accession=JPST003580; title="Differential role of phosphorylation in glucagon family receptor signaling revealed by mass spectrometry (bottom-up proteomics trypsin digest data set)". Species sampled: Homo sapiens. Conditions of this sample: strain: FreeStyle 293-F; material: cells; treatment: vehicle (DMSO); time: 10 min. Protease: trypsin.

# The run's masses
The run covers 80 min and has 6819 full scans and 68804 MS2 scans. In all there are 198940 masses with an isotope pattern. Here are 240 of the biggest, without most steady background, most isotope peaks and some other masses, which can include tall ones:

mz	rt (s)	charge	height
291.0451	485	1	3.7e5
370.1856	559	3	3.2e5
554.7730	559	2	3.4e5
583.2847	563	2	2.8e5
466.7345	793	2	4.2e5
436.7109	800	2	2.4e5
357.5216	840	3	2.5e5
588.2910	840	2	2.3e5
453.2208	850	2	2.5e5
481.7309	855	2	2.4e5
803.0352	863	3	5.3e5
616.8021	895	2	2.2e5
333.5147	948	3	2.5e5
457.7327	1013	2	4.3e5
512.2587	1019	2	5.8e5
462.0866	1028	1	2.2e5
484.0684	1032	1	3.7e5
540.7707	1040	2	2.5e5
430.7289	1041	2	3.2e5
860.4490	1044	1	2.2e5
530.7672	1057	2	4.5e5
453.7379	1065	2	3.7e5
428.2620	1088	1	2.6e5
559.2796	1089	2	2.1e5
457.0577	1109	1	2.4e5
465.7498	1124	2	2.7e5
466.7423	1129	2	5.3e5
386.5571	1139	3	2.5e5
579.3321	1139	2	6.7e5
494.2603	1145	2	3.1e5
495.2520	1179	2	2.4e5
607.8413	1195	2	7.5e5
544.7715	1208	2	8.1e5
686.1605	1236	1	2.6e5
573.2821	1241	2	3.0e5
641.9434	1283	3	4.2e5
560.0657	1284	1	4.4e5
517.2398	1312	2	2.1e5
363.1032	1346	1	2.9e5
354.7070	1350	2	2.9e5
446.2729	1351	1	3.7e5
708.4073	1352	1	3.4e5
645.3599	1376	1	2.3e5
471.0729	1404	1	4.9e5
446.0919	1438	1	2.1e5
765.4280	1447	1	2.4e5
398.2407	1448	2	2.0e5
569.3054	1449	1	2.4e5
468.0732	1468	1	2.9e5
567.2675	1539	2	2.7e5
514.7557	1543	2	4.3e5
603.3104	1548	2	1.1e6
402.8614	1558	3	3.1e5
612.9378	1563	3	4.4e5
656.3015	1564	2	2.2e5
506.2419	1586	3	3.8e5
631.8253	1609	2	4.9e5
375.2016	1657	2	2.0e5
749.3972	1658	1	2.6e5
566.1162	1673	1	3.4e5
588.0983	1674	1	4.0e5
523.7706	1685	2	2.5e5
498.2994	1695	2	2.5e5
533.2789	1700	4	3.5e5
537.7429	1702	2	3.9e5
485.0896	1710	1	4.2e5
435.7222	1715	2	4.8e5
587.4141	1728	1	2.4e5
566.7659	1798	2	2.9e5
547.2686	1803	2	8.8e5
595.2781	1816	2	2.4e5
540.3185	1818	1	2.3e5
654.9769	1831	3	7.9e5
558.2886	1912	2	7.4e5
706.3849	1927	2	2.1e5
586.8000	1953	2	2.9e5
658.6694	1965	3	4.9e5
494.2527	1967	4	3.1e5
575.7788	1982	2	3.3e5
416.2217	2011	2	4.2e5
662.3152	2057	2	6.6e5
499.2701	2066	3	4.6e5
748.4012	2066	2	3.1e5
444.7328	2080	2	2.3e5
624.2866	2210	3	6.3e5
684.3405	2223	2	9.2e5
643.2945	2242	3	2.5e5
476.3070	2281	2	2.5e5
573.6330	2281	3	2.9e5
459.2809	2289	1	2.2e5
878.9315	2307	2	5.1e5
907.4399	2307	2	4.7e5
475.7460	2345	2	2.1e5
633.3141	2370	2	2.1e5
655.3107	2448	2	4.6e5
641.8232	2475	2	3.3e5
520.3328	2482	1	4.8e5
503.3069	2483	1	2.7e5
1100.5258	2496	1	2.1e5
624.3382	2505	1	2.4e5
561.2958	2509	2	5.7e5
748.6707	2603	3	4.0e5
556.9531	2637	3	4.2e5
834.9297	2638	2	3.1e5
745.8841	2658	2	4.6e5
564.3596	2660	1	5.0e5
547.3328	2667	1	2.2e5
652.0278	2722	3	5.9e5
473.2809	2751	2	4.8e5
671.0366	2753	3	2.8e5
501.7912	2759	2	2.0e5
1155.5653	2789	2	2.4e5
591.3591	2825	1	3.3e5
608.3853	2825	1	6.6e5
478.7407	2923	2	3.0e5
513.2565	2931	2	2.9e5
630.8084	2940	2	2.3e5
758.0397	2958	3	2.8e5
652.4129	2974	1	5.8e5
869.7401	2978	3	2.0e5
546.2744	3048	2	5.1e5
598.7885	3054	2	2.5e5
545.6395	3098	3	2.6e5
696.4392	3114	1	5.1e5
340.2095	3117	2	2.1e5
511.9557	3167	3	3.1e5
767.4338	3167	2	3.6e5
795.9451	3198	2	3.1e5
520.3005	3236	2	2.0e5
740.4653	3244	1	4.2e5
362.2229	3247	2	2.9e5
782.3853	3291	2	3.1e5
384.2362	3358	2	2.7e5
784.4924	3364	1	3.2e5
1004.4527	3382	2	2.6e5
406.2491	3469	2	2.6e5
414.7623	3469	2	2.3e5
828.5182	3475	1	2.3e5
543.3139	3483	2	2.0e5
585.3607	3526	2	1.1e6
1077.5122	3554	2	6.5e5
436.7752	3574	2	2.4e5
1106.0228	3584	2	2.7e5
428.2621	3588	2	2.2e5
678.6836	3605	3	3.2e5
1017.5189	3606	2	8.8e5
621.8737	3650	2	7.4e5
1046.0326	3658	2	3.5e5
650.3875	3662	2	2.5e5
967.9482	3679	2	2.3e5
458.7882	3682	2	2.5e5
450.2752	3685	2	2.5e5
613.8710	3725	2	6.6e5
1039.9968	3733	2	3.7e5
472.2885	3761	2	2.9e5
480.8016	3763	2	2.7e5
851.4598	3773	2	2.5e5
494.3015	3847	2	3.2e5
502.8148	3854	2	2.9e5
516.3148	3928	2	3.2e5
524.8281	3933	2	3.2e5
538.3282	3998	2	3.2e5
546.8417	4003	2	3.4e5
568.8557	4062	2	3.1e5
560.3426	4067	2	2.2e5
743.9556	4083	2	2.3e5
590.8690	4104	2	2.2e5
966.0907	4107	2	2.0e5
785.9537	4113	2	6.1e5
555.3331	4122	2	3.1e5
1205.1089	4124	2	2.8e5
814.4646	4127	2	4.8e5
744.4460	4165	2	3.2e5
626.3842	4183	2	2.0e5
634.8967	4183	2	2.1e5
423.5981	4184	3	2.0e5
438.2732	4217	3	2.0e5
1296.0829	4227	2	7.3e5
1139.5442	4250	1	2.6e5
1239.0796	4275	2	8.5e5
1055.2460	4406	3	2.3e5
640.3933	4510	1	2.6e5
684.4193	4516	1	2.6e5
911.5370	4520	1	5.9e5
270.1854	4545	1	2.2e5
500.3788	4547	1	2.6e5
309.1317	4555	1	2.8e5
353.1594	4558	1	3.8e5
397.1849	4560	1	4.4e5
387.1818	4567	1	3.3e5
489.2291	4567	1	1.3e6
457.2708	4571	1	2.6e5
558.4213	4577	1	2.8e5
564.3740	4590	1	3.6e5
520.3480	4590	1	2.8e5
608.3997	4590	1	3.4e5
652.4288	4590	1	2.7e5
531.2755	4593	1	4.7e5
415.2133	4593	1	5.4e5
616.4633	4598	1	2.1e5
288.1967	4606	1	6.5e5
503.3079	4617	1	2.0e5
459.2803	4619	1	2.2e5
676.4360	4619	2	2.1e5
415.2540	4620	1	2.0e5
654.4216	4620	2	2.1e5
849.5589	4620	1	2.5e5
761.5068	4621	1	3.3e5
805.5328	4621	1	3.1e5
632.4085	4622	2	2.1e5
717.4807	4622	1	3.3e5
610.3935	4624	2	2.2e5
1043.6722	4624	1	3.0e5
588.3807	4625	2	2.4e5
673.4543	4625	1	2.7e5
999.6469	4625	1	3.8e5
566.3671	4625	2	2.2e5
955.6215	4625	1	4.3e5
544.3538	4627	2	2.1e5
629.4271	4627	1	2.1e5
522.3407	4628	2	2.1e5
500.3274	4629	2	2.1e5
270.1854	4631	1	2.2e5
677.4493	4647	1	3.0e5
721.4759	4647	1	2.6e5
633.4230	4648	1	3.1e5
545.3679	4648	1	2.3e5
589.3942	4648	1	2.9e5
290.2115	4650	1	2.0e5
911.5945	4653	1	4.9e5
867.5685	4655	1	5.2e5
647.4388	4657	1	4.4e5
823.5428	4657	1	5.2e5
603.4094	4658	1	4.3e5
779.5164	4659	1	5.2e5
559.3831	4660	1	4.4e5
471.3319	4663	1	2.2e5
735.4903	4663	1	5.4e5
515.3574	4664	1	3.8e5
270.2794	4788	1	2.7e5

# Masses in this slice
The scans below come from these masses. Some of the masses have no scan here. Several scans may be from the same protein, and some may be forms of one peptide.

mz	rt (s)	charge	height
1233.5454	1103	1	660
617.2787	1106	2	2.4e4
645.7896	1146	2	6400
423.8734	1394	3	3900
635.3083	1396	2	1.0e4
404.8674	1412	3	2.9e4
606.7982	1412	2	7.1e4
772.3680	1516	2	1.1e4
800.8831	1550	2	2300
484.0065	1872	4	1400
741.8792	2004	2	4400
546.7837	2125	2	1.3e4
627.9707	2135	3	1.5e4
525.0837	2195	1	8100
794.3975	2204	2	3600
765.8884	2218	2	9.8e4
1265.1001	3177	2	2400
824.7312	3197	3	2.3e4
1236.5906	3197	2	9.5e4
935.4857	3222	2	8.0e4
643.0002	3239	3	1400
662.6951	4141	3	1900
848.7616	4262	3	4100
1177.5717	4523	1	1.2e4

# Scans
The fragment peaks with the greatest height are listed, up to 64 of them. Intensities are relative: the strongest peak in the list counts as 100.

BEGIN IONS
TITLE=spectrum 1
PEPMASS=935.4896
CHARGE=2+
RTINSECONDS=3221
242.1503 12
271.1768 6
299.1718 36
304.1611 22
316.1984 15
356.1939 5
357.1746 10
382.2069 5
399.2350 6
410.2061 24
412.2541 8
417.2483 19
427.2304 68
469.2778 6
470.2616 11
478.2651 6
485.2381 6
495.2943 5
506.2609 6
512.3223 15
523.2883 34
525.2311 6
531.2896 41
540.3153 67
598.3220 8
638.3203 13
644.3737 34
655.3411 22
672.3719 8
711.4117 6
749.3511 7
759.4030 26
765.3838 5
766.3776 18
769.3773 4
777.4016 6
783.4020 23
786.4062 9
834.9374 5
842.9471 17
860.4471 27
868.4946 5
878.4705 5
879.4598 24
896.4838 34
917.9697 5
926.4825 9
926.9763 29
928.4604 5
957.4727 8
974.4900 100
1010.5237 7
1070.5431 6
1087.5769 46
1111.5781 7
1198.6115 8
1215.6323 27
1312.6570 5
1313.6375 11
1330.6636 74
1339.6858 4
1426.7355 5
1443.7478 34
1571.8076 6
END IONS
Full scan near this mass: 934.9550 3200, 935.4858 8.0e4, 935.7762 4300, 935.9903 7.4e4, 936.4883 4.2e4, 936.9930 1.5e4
Best match: ANLQIDQINTDLNLER
How sure: 99%
Protein: Myosin-9 (MYH9, P35579)
Peak labels: y8 = 974.4900, y11 = 1330.6636, b4 = 427.2304, b5 = 540.3153, y9 = 1087.5769, y4 = 531.2896, b3 = 299.1718, b8 = 896.4838, y12 = 1443.7478, b5-NH3 = 523.2883, y5 = 644.3737, parent-NH3++ = 926.9763, y7 = 860.4471, y10 = 1215.6323, y6 = 759.4030, b4-NH3 = 410.2061, b8-NH3 = 879.4598, b7 = 783.4020, b6 = 655.3411, y2 = 304.1611, y3 = 417.2483, b7-NH3 = 766.3776, y14++ = 842.9471, a5 = 512.3223, b6-NH3 = 638.3203, int. LQ = 242.1503, y11-NH3 = 1313.6375, int. LQID = 470.2616, int. QID = 357.1746, y13++ = 786.4062, parent-H2O++ = 926.4825, y8-NH3 = 957.4727, y10-NH3 = 1198.6115, b10 = 1111.5781, b9 = 1010.5237, y3-H2O = 399.2350, int. QIDQ = 485.2381, y13-H2O++ = 777.4016, a3 = 271.1768, y13 = 1571.8076, int. NLQI = 469.2778, y9-NH3 = 1070.5431, int. NLQ = 356.1939, b7-H2O = 765.3838, y11-H2O = 1312.6570, b8-H2O = 878.4705, a8 = 868.4946, b12 = 1339.6858

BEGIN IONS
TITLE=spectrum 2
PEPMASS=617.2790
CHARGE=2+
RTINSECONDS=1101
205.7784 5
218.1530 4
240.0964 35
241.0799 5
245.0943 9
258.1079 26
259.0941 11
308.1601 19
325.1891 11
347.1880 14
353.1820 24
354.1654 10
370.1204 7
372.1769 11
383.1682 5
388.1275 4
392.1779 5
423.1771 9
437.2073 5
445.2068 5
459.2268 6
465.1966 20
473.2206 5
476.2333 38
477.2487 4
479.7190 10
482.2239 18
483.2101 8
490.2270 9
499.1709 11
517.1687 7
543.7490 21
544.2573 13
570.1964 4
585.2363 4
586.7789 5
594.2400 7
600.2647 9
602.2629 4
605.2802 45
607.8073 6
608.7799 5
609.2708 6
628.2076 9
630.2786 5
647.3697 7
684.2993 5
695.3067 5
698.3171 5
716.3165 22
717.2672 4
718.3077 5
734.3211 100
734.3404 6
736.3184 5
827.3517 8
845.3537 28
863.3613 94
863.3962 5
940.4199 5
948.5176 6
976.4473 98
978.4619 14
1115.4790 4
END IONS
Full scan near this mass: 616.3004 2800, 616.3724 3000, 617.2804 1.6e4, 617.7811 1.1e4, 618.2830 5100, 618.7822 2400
Best match: EQLEEEEEAK
How sure: 99%
Protein: Myosin-9 (MYH9, P35579)
Peak labels: y6 = 734.3211, y8 = 976.4473, y7 = 863.3613, y5 = 605.2802, y4 = 476.2333, b2-H2O = 240.0964, y7-H2O = 845.3537, b2 = 258.1079, b3-H2O = 353.1820, y6-H2O = 716.3165, y9-H2O++ = 543.7490, b4-H2O = 482.2239, y3 = 347.1880, int. LEE = 372.1769, int. EE = 259.0941, y8-H2O++ = 479.7190, b3-NH3 = 354.1654, y7-H2O++ = 423.1771, b4-NH3 = 483.2101, b2-NH3 = 241.0799, y2 = 218.1530

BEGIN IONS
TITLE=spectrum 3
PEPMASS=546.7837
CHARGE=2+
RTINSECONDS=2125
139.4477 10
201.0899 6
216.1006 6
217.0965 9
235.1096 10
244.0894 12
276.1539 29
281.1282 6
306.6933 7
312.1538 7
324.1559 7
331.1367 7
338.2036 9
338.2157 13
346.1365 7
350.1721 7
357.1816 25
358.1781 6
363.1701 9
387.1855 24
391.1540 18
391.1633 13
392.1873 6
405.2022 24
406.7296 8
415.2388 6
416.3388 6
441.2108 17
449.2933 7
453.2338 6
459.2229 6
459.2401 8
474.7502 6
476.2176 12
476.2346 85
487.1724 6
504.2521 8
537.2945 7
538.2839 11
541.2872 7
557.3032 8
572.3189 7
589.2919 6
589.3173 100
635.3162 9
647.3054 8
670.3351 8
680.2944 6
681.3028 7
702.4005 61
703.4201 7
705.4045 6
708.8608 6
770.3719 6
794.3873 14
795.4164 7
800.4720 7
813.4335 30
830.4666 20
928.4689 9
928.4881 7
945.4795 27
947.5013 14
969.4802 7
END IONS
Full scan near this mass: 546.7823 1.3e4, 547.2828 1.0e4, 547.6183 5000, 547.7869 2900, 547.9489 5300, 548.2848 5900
Best match: FDQLLAEEK
How sure: 99%
Protein: Myosin-9 (MYH9, P35579) (or a close relative)
Peak labels: y5 = 589.3173, y4 = 476.2346, y6 = 702.4005, y7-NH3 = 813.4335, y2 = 276.1539, y8 = 945.4795, y3-H2O = 387.1855, y3 = 405.2022, y7 = 830.4666, b3 = 391.1633, a2 = 235.1096, a3 = 363.1701, y8-NH3 = 928.4689, y7-H2O++ = 406.7296, b4 = 504.2521

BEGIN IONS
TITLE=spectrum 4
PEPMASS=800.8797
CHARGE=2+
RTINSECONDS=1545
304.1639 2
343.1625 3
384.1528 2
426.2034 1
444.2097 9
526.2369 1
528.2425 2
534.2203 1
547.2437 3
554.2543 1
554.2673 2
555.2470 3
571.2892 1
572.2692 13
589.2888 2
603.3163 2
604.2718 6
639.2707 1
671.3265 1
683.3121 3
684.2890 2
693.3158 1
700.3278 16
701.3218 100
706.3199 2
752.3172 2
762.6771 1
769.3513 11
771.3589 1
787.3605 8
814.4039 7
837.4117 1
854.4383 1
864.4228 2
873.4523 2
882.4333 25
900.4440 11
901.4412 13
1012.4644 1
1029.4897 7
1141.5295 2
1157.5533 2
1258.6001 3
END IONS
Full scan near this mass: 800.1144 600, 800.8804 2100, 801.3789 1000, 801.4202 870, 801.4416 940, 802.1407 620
Best match: (cam)-LGDTQQSIPGNEER
How sure: 70%
Protein: E3 ubiquitin-protein ligase TRIM21 (TRIM21, P19474), if the peptide is right
Peak labels: y6 = 701.3218, b8-H2O = 882.4333, b6 = 700.3278, b5 = 572.2692, y8 = 901.4412, b7-H2O = 769.3513, b8 = 900.4440, b4 = 444.2097, b7 = 787.3605, y7 = 814.4039, y9 = 1029.4897, y5 = 604.2718, y11 = 1258.6001, b3 = 343.1625, y4 = 547.2437, b5-NH3 = 555.2470, y6-NH3 = 684.2890, y2 = 304.1639, y10 = 1157.5533, b4-H2O = 426.2034, y9-NH3 = 1012.4644, b5-H2O = 554.2543

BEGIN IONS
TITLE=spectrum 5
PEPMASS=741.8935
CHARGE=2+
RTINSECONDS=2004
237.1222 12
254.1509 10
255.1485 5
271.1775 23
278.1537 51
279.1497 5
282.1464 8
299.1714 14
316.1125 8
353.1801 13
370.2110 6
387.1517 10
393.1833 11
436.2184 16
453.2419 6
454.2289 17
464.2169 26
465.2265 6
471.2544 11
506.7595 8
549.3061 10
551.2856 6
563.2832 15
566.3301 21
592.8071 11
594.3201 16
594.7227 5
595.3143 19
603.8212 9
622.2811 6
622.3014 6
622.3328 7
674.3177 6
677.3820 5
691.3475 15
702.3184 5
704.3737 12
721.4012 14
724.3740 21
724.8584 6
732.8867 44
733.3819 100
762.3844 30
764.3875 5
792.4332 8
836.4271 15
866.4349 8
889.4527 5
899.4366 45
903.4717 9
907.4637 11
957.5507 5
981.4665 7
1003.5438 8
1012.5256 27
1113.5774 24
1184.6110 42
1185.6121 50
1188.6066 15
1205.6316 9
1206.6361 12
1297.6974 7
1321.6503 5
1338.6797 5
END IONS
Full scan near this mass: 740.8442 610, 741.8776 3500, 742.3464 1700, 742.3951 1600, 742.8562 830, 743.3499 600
Best match: (cam)-QIATLHAQVADMK
How sure: 75%
Protein: Myosin-9 (MYH9, P35579), if the peptide is right
Peak labels: parent-NH3++ = 733.3819, y2 = 278.1537, y11 13C = 1185.6121, y8 = 899.4366, parent-H2O++ = 732.8867, y11 = 1184.6110, y7 = 762.3844, y9 = 1012.5256, y4 = 464.2169, y10 = 1113.5774, a2 = 271.1775, b5-H2O = 566.3301, b4-NH3 = 454.2289, b11-H2O++ = 594.3201, b11-NH3 = 1188.6066, y5 = 563.2832, y6 = 691.3475, b6 = 721.4012, b2 = 299.1714, b3-NH3 = 353.1801, b11 13C = 1206.6361, b6-NH3 = 704.3737, y3 = 393.1833, b4 = 471.2544, y11++ = 592.8071, b8-NH3 = 903.4717, b11 = 1205.6316, b2-NH3 = 282.1464, y9++ = 506.7595, b7 = 792.4332, y12 = 1297.6974, b4-H2O = 453.2419, b3 = 370.2110, y6-NH3 = 674.3177

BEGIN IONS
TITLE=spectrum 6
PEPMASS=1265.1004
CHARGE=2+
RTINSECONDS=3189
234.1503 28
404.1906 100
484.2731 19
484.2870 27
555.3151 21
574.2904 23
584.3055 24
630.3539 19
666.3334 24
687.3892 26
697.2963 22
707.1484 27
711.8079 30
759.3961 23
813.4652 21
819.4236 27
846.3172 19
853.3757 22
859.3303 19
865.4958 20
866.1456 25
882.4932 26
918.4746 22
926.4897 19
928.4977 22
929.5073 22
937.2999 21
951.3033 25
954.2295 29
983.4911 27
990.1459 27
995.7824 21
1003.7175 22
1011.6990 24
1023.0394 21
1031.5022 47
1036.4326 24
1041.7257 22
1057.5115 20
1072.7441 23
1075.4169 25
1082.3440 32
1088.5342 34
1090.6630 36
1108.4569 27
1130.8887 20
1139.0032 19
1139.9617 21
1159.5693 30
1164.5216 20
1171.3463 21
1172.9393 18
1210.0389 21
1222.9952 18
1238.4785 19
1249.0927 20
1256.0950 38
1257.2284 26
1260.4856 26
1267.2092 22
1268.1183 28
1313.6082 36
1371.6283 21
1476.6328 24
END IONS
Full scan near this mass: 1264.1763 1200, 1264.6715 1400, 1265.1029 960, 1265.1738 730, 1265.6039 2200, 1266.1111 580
Best match: (cam)-IAQLEEELEEEQGNTELINDR
How sure: 10%
Not ruled out: IAQLEEELEEE(cam)QGNTELINDR 10%; IAQLEEELE(cam)EEQGNTELINDR 5%; IAQLEEELEE(cam)EQGNTELINDR 5%
Positional isomers that this scan does not fully resolve.
Protein: Myosin-9 (MYH9, P35579), if the peptide is right
Peak labels (top candidate): y3 = 404.1906, y9 = 1031.5022, parent-H2O++ = 1256.0950, y10 = 1159.5693, b8 = 983.4911, y6 = 759.3961, y5 = 630.3539

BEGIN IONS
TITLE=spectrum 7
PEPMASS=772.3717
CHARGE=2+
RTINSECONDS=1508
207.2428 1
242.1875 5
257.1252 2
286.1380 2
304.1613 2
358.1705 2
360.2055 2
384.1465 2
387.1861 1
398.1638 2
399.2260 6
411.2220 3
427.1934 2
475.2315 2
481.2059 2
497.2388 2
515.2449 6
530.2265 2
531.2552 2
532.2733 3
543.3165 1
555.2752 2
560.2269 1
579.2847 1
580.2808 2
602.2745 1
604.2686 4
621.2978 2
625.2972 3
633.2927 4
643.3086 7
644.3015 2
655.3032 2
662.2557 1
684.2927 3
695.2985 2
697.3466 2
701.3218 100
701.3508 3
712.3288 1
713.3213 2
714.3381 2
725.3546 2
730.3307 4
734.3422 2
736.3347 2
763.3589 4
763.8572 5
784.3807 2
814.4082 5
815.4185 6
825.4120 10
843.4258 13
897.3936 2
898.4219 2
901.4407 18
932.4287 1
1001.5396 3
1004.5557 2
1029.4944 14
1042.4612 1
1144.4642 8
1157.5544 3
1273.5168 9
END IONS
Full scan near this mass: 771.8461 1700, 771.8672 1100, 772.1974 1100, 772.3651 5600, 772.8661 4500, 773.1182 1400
Best match: LGDTQQSIPGNEER
How sure: 99%
Protein: E3 ubiquitin-protein ligase TRIM21 (TRIM21, P19474)
Peak labels: y6 = 701.3218, y8 = 901.4407, y9 = 1029.4944, b8 = 843.4258, b8-H2O = 825.4120, b6 = 643.3086, b5 = 515.2449, y7 = 814.4082, parent-NH3++ = 763.8572, b7 = 730.3307, y5 = 604.2686, parent-H2O++ = 763.3589, y10 = 1157.5544, b6-H2O = 625.2972, y6-NH3 = 684.2927, b3 = 286.1380, y11-NH3++ = 621.2978, y4-NH3 = 530.2265, b7-NH3 = 713.3213, y2 = 304.1613, int. TQQ = 358.1705, int. PGNE = 398.1638, b5-H2O = 497.2388, int. QQ = 257.1252, b7-H2O = 712.3288, y10++ = 579.2847, b4 = 387.1861

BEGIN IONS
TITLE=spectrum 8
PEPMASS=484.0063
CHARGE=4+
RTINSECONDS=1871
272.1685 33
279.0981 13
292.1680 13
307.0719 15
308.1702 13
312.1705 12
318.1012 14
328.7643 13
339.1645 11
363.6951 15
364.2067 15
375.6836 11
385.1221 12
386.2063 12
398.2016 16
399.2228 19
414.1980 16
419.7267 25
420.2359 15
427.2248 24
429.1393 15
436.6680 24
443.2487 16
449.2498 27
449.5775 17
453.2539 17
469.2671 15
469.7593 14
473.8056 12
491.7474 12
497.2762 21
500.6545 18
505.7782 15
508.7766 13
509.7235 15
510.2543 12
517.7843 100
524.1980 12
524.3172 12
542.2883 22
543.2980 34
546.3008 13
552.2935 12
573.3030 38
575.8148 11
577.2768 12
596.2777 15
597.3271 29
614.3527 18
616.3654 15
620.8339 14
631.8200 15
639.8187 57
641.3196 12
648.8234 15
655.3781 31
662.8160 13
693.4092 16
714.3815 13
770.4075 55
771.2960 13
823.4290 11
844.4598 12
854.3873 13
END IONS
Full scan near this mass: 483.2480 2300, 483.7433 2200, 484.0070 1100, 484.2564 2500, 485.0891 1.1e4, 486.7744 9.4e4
Best match: unassigned

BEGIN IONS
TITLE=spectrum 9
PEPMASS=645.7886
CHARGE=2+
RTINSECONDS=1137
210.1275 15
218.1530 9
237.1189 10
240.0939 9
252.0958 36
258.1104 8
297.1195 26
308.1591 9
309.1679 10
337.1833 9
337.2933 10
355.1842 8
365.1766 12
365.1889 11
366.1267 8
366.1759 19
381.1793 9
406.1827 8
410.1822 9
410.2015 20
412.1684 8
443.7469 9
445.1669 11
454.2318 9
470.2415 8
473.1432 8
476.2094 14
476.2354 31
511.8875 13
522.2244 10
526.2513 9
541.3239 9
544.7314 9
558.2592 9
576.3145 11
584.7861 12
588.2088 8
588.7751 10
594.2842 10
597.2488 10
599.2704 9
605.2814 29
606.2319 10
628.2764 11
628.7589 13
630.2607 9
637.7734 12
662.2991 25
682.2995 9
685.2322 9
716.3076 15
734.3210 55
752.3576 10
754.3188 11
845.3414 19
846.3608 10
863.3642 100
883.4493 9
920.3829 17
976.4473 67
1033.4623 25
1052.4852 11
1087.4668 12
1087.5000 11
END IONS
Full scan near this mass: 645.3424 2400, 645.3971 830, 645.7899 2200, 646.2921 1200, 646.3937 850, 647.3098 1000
Best match: (cam)-EQLEEEEEAK
How sure: 45%
Not ruled out: E(cam)QLEEEEEAK 30%
Positional isomers that this scan does not fully resolve.
Protein: Myosin-9 (MYH9, P35579), if the peptide is right
Peak labels (top candidate): y7 = 863.3642, y8 = 976.4473, y6 = 734.3210, y4 = 476.2354, y5 = 605.2814, b2-H2O = 297.1195, b3-H2O = 410.2015, y6-H2O = 716.3076, y2 = 218.1530

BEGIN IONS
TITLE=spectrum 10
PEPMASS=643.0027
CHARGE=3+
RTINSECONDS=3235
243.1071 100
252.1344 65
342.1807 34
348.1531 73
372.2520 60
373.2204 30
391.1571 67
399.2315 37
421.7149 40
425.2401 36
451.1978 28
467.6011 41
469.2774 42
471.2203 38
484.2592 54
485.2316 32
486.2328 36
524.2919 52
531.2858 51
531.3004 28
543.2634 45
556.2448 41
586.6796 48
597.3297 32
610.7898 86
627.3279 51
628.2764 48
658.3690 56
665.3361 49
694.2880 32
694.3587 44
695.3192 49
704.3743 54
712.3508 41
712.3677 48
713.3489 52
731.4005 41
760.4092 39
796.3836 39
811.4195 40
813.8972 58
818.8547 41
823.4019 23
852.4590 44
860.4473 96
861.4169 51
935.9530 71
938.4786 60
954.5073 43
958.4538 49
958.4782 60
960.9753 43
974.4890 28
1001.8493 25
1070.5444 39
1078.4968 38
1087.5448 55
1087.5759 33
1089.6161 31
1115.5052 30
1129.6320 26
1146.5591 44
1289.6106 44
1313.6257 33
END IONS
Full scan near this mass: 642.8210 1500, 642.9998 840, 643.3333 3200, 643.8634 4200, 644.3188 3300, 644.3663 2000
Relative to scan 1, this peptide measures about 57.02 Da heavier. Shared peaks include that scan's y4, y7, y8 and y9. Shifted by that mass: that scan's b4 to 484.2592, b5 to 597.3297, b6 to 712.3677.
Best match: (cam)-ANLQIDQINTDLNLER
How sure: 70%
Protein: Myosin-9 (MYH9, P35579), if the peptide is right
Peak labels: b2 = 243.1071, y7 = 860.4473, b4 = 484.2592, y4 = 531.2858, b6 = 712.3677, b6-H2O = 694.3587, int. NLQI = 469.2774, y7-H2O++ = 421.7149, y9-NH3 = 1070.5444, int. DQIN = 471.2203, y3-H2O = 399.2315, y9 = 1087.5759, y11-NH3 = 1313.6257, int. QIDQ = 485.2316, b5 = 597.3297, y8 = 974.4890, b7-NH3 = 823.4019

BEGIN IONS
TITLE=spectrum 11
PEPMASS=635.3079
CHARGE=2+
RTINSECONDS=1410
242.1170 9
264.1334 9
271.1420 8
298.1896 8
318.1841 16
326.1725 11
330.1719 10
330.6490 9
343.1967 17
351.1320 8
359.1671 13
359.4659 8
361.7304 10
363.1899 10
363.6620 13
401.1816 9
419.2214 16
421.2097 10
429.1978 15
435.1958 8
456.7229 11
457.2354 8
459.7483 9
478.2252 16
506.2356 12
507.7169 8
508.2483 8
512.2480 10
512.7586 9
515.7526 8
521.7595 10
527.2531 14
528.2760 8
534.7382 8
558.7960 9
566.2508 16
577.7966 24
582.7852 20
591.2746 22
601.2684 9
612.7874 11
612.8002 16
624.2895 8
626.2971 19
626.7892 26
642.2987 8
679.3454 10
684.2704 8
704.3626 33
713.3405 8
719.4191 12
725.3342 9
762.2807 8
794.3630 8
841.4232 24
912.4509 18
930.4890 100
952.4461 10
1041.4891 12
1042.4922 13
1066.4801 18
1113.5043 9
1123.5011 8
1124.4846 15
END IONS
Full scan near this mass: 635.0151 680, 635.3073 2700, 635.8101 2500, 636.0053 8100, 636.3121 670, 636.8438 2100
Best match: DLEAHID(cam)SANK
How sure: 65%
Protein: Myosin-9 (MYH9, P35579), if the peptide is right
Peak labels: y6 = 704.3626, parent-NH3++ = 626.7892, y10++ = 577.7966, y7 = 841.4232, y5 = 591.2746, parent-H2O++ = 626.2971, y8 = 912.4509, y4 = 419.2214, b5 = 566.2508, b4 = 429.1978, y9 13C = 1042.4922, y9 = 1041.4891, y8++ = 456.7229, b6 = 679.3454, y7++ = 421.2097, y9-H2O++ = 512.2480, a3 = 330.1719, b10 = 1123.5011

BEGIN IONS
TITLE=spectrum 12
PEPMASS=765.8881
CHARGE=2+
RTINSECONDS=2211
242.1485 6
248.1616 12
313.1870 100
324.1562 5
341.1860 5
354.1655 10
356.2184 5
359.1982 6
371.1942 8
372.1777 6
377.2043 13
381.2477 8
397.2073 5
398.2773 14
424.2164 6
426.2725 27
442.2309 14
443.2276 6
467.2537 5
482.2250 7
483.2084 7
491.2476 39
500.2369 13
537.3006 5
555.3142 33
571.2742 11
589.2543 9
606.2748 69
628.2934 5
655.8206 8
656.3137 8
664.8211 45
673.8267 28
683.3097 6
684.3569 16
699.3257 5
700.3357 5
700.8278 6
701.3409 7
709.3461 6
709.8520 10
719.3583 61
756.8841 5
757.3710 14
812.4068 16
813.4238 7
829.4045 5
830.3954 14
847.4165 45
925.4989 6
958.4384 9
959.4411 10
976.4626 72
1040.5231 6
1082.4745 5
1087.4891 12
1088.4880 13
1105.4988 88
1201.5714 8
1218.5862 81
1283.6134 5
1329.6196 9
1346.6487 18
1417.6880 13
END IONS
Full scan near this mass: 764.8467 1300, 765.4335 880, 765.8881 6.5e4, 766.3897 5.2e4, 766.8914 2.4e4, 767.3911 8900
Best match: IAQLEEQLDNETK
How sure: 99%
Protein: Myosin-9 (MYH9, P35579)
Peak labels: b3 = 313.1870, y9 = 1105.4988, y10 = 1218.5862, y8 = 976.4626, y5 = 606.2748, y6 = 719.3583, y11-H2O++ = 664.8211, y7 = 847.4165, y4 = 491.2476, b5 = 555.3142, y11++ = 673.8267, b4 = 426.2725, y11 = 1346.6487, b6 = 684.3569, a4 = 398.2773, y7-NH3 = 830.3954, int. AQLE = 442.2309, parent-NH3++ = 757.3710, int. QLEE = 500.2369, y3 = 377.2043, y12 = 1417.6880, y9-H2O 13C = 1088.4880, y2 = 248.1616, y9-H2O = 1087.4891, y8-NH3 = 959.4411, int. LEE-H2O = 354.1655, y12++ 13C = 709.8520, y11-NH3 = 1329.6196, int. QLE = 371.1942, y10-NH3 = 1201.5714, y6-H2O = 701.3409, y12++ = 709.3461, b9 = 1040.5231, y12-NH3++ = 700.8278, int. LEE = 372.1777, b8 = 925.4989, y7++ = 424.2164, int. QL = 242.1485, y12-H2O++ = 700.3357, parent-H2O++ = 756.8841, b5-H2O = 537.3006, b11 = 1283.6134, y7-H2O = 829.4045

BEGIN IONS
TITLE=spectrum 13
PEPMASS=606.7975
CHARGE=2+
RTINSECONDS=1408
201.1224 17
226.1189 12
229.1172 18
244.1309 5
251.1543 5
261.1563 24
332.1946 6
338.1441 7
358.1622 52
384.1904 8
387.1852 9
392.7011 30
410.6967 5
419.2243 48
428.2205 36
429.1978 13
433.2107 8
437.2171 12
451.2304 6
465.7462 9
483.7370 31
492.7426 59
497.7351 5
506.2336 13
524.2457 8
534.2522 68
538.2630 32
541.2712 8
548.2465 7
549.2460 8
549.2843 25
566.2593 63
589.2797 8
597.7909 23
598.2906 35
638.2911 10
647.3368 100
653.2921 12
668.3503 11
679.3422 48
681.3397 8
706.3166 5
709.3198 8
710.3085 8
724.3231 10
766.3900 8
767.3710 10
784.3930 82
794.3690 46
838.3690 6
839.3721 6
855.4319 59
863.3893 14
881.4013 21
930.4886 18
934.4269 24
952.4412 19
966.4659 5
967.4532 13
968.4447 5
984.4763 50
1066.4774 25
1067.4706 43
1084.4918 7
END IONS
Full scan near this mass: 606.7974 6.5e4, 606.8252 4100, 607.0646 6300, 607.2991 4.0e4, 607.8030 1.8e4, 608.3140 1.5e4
Best match: DLEAHIDSANK
How sure: 99%
Protein: Myosin-9 (MYH9, P35579)
Peak labels: y6 = 647.3368, y7 = 784.3930, y5 = 534.2522, b5 = 566.2593, y9++ = 492.7426, y8 = 855.4319, b3 = 358.1622, y9 = 984.4763, b6 = 679.3422, y4 = 419.2243, b7 = 794.3690, y8++ = 428.2205, parent-NH3++ = 598.2906, a5 = 538.2630, y9-H2O++ = 483.7370, y7++ = 392.7011, y10++ = 549.2843, b10 = 1066.4774, b9-H2O = 934.4269, y2 = 261.1563, parent-H2O++ = 597.7909, b8 = 881.4013, b9 = 952.4412, b2 = 229.1172, a2 = 201.1224, b8-H2O = 863.3893, y9-NH3 = 967.4532, b4 = 429.1978, int. AHID = 437.2171, y7-NH3 = 767.3710, int. IDSA = 387.1852, y7-H2O = 766.3900, y7-NH3++ = 384.1904, b5-H2O = 548.2465, int. EAH = 338.1441, int. LEAH = 451.2304, y3 = 332.1946, y9-H2O = 966.4659, y2-NH3 = 244.1309

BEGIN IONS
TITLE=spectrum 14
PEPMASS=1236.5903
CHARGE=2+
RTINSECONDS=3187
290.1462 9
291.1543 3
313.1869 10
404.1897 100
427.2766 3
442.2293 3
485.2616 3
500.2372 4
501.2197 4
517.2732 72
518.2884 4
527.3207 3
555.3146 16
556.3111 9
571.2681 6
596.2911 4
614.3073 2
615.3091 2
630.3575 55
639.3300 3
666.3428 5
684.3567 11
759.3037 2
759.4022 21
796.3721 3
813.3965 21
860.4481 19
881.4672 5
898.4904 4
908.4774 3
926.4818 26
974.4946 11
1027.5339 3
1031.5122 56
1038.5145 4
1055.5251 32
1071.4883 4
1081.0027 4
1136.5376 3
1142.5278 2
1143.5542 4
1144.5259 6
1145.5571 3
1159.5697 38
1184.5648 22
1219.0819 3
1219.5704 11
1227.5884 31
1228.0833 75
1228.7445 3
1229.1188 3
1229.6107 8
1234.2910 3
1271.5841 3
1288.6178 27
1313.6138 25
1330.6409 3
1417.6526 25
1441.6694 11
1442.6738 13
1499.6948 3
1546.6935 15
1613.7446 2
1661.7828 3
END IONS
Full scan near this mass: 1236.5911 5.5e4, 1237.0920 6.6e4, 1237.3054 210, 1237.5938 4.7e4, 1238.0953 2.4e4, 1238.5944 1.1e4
Best match: IAQLEEELEEEQGNTELINDR
How sure: 98%
Protein: Myosin-9 (MYH9, P35579)
Peak labels: y3 = 404.1897, parent-NH3++ = 1228.0833, y4 = 517.2732, y9 = 1031.5122, y5 = 630.3575, y10 = 1159.5697, b9 = 1055.5251, parent-H2O++ = 1227.5884, y11 = 1288.6178, b8 = 926.4818, y12 = 1417.6526, b11 = 1313.6138, b10 = 1184.5648, b7 = 813.3965, y6 = 759.4022, y7 = 860.4481, b5 = 555.3146, y13 = 1546.6935, b12 13C = 1442.6738, b6 = 684.3567, b12 = 1441.6694, y8 = 974.4946, b3 = 313.1869, y2 = 290.1462, y19++ = 1144.5259, b6-H2O = 666.3428, int. LEEE = 501.2197, a8 = 898.4904, int. QLEE = 500.2372, y18-H2O++ = 1071.4883, a5 = 527.3207, a9 = 1027.5339, b7-NH3 = 796.3721, int. AQLE = 442.2293, y11-NH3 = 1271.5841, b8-H2O = 908.4774

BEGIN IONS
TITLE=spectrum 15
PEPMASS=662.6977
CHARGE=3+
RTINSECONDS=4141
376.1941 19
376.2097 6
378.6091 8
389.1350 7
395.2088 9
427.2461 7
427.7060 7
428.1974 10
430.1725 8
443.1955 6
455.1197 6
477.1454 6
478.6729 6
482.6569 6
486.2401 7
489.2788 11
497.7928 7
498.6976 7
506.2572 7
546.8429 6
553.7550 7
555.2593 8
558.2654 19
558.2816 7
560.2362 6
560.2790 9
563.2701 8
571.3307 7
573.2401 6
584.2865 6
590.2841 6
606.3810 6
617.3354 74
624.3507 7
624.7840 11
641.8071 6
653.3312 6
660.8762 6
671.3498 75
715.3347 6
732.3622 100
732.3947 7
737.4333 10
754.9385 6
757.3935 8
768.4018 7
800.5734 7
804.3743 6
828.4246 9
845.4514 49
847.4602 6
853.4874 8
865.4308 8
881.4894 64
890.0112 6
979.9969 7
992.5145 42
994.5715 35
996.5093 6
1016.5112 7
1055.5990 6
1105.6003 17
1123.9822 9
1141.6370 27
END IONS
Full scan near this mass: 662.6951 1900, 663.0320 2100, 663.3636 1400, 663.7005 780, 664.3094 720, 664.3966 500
Best match: TVH(cam)YLPILFIDQLSNR
How sure: 45%
Not ruled out: (cam)-TVHYLPILFIDQLSNR 15%
Positional isomers that this scan does not fully resolve.
Protein: Lipid scramblase CLPTM1L (CLPTM1L, Q96KA5), if the peptide is right
Peak labels (top candidate): y6 = 732.3622, b5 = 671.3498, y5 = 617.3354, b7 = 881.4894, y7 = 845.4514, y8 = 992.5145, b8 = 994.5715, b9 = 1141.6370, y3 = 376.1941, b4 = 558.2654, y9 = 1105.6003, y4 = 489.2788, b3 = 395.2088, y7-NH3 = 828.4246, a7 = 853.4874, b9++ = 571.3307, b6 = 768.4018, b8++ = 497.7928, y6-NH3 = 715.3347

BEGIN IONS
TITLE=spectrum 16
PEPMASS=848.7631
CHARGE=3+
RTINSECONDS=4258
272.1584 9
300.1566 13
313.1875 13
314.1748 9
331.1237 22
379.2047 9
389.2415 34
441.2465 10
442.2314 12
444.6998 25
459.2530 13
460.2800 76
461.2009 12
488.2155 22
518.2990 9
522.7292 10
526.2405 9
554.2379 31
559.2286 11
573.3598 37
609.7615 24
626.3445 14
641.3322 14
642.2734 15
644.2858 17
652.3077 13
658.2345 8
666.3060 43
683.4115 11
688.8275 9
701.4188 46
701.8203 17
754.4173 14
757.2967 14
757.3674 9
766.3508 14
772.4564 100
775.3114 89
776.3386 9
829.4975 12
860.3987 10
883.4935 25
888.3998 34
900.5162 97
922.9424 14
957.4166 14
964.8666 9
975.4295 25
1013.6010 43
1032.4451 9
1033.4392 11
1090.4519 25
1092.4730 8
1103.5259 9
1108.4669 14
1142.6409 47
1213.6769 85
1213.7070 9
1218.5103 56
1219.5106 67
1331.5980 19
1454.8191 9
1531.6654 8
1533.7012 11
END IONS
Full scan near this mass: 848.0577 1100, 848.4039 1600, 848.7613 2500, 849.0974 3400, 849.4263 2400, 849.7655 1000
Best match: LE(cam)GDSTDLSDQIAELQAQIAELK
How sure: 50%
Not ruled out: LEGD(cam)STDLSDQIAELQAQIAELK 15%; (cam)-LEGDSTDLSDQIAELQAQIAELK 5%
Positional isomers that this scan does not fully resolve.
Protein: Myosin-9 (MYH9, P35579), if the peptide is right
Peak labels (top candidate): y7 = 772.4564, y8 = 900.5162, b7 = 775.3114, y11 = 1213.6769, y4 = 460.2800, b11 13C = 1219.5106, b11 = 1218.5103, y10 = 1142.6409, y6 = 701.4188, y9 = 1013.6010, y5 = 573.3598, y3 = 389.2415, b8 = 888.3998, b10 = 1090.4519, b9 = 975.4295, y8-NH3 = 883.4935, int. SDQ = 331.1237, b12 = 1331.5980, b6-H2O = 642.2734, b9-H2O = 957.4166, b7-H2O = 757.2967, int. QIA = 313.1875, b2 = 300.1566, int. QIAE = 442.2314, y6-H2O = 683.4115, a8 = 860.3987, int. LQAQ = 441.2465, a2 = 272.1584, y13 = 1454.8191, b14 = 1531.6654

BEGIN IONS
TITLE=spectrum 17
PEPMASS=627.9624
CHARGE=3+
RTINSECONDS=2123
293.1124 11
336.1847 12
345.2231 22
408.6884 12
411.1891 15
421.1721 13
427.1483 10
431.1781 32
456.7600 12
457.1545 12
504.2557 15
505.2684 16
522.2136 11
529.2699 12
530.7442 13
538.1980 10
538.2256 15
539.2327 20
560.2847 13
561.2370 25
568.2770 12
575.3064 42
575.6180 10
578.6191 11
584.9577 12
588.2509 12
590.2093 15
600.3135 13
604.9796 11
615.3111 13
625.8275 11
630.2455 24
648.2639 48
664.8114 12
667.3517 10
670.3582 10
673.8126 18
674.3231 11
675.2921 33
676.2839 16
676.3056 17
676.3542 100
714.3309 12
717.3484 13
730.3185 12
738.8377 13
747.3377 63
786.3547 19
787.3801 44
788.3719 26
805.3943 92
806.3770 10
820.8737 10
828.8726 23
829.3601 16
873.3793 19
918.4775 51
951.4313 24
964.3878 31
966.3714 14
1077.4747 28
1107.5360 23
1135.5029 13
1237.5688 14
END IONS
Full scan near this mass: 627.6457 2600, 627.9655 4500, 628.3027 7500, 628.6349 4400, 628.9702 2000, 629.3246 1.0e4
Best match: (cam)-KMEDSVGC(cam)LETAEEVK
How sure: 25%
Not ruled out: KM(cam)EDSVGC(cam)LETAEEVK 5%
Positional isomers that this scan does not fully resolve.
Protein: Myosin-9 (MYH9, P35579), if the peptide is right
Peak labels (top candidate): y6 = 676.3542, y7 = 805.3943, b6 = 747.3377, y8 = 918.4775, b5 = 648.2639, y7-H2O = 787.3801, y5 = 575.3064, int. EDSV = 431.1781, b8 = 964.3878, b9 = 1077.4747, y7-NH3 = 788.3719, b4 = 561.2370, b9++ = 539.2327, b7-H2O = 786.3547, b6-NH3 = 730.3185, y10++ = 568.2770

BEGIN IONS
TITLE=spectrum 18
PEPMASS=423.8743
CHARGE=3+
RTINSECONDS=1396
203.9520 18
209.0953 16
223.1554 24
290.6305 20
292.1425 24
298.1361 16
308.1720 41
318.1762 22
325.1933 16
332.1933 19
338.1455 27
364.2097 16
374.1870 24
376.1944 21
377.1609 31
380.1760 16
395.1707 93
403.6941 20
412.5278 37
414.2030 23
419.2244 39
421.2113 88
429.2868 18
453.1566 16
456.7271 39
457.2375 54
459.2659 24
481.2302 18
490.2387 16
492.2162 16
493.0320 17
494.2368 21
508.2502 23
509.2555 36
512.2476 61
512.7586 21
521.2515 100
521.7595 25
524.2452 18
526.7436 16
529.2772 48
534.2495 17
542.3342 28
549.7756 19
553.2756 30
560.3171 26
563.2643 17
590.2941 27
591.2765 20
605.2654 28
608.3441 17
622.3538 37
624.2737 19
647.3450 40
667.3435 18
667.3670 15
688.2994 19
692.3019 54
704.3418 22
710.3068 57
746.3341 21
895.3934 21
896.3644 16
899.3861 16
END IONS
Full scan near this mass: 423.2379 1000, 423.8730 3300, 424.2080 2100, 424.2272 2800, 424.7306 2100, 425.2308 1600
Compared with scan 13, the neutral mass is about 57.02 Da heavier. The peaks in common include that scan's y3, y4, y5 and y6. Shifted by that mass, divided by the ion's charge: scan 13's y7++ to 421.2113, y8++ to 456.7271, y9++ to 521.2515.
Best match: DLEAH(cam)IDSANK
How sure: 75%
Protein: Myosin-9 (MYH9, P35579), if the peptide is right
Peak labels: y9++ = 521.2515, y7++ = 421.2113, y9-H2O++ = 512.2476, y6 = 647.3450, y4 = 419.2244, y8++ = 456.7271, b5-H2O = 605.2654, int. LEAH(cam) = 508.2502, int. AH(cam)ID = 494.2368, y3 = 332.1933, y5 = 534.2495

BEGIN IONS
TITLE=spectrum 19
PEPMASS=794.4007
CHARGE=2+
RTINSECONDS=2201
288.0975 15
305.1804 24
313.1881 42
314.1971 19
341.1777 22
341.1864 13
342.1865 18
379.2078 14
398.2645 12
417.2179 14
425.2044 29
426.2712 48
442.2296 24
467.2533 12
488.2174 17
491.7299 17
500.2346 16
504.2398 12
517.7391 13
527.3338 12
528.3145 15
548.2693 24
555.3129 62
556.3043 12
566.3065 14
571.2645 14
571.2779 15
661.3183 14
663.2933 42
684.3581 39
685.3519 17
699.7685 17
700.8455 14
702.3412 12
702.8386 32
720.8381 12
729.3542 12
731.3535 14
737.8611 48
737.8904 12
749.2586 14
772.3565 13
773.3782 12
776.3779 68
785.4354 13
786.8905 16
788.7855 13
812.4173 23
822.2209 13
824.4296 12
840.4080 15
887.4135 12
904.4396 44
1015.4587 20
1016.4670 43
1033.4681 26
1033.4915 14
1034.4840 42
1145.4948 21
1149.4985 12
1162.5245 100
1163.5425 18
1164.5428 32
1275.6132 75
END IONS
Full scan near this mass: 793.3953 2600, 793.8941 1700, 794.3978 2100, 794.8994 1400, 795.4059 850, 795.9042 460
Relative to scan 12, this peptide measures about 57.03 Da heavier. Shared peaks include scan 12's b3, b4, b5 and b6. Shifted by that mass: that scan's y4 to 548.2693, y5 to 663.2933, y6 to 776.3779, y7 to 904.4396, y8 to 1033.4681.
Best match: IAQLEEQLDNE(cam)TK
How sure: 55%
Not ruled out: IAQLEEQLDNETK(cam) 10%
Positional isomers that this scan does not fully resolve.
Protein: Myosin-9 (MYH9, P35579), if the peptide is right
Peak labels (top candidate): y9 = 1162.5245, y10 = 1275.6132, y6 = 776.3779, b5 = 555.3129, y12++ = 737.8611, b4 = 426.2712, y7 = 904.4396, y8-NH3 = 1016.4670, b3 = 313.1881, y5 = 663.2933, b6 = 684.3581, y8 = 1033.4681, y4 = 548.2693, int. AQLE = 442.2296, b7 = 812.4173, y9-NH3 = 1145.4948, y8-H2O = 1015.4587, int. QLEE = 500.2346, y12-NH3++ = 729.3542, y7-NH3 = 887.4135, y11++ = 702.3412

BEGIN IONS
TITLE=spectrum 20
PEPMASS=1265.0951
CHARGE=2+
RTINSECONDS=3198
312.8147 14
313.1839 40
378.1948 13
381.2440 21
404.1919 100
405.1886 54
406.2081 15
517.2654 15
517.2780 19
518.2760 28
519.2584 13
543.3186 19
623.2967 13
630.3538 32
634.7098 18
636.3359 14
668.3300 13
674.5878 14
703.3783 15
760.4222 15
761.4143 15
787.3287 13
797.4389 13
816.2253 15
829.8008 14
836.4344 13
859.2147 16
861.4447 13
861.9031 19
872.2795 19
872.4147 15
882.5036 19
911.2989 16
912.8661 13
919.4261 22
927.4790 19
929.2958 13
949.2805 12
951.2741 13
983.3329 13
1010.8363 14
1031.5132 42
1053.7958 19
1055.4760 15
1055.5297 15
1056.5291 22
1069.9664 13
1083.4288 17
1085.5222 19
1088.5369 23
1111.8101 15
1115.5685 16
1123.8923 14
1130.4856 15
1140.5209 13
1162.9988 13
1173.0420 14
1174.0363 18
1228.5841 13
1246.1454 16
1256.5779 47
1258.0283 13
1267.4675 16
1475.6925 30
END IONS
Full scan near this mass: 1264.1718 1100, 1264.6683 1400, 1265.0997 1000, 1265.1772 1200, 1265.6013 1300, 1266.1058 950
Best match: IAQLEEELEEEQGNTE(cam)LINDR
How sure: 15%
Not ruled out: IAQLEEELEEE(cam)QGNTELINDR 10%; IAQLEEELEE(cam)EQGNTELINDR 5%
Positional isomers that this scan does not fully resolve.
Protein: Myosin-9 (MYH9, P35579), if the peptide is right
Peak labels (top candidate): y3 = 404.1919, parent-NH3++ = 1256.5779, y8 = 1031.5132, b3 = 313.1839, y5 = 630.3538, y9 = 1088.5369, y4 = 517.2780, b9 = 1055.5297, y19++ = 1173.0420

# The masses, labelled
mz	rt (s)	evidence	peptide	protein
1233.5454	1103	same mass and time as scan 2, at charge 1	EQLEEEEEAK	MYH9
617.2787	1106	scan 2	EQLEEEEEAK	MYH9
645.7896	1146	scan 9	(cam)-EQLEEEEEAK (only a guess)	MYH9, if the peptide is right
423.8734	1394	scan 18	DLEAH(cam)IDSANK (uncertain)	MYH9, if the peptide is right
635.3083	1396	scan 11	DLEAHID(cam)SANK (uncertain)	MYH9, if the peptide is right
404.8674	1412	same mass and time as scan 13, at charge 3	DLEAHIDSANK	MYH9
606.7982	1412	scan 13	DLEAHIDSANK	MYH9
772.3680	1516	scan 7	LGDTQQSIPGNEER	TRIM21
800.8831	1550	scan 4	(cam)-LGDTQQSIPGNEER (uncertain)	TRIM21, if the peptide is right
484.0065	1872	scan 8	no label	-
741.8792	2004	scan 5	(cam)-QIATLHAQVADMK (uncertain)	MYH9, if the peptide is right
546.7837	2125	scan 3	FDQLLAEEK	MYH9 (or a close relative)
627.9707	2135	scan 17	(cam)-KMEDSVGC(cam)LETAEEVK (only a guess)	MYH9, if the peptide is right
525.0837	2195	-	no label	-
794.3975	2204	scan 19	IAQLEEQLDNE(cam)TK (uncertain)	MYH9, if the peptide is right
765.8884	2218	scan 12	IAQLEEQLDNETK	MYH9
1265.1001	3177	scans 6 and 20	IAQLEEELEEEQGNTE(cam)LINDR (only a guess)	MYH9, if the peptide is right
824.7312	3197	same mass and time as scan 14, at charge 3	IAQLEEELEEEQGNTELINDR	MYH9
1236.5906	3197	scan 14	IAQLEEELEEEQGNTELINDR	MYH9
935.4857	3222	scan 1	ANLQIDQINTDLNLER	MYH9
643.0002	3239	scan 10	(cam)-ANLQIDQINTDLNLER (uncertain)	MYH9, if the peptide is right
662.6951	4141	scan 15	TVH(cam)YLPILFIDQLSNR (only a guess)	CLPTM1L, if the peptide is right
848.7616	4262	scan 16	LE(cam)GDSTDLSDQIAELQAQIAELK (only a guess)	MYH9, if the peptide is right
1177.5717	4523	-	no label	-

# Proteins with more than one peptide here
- Scans 1, 2, 3, 12, 13 and 14: 6 peptides of Myosin-9 (MYH9, P35579). These scans cover residues 1343-1352, 1446-1454, 1621-1631, 1731-1751, 1755-1770 and 1816-1828 of its 1960 residues. 1 of the peptides could also come from a close relative. Scans 5, 6, 9, 10, 11, 16, 17, 18, 19 and 20 may belong here too.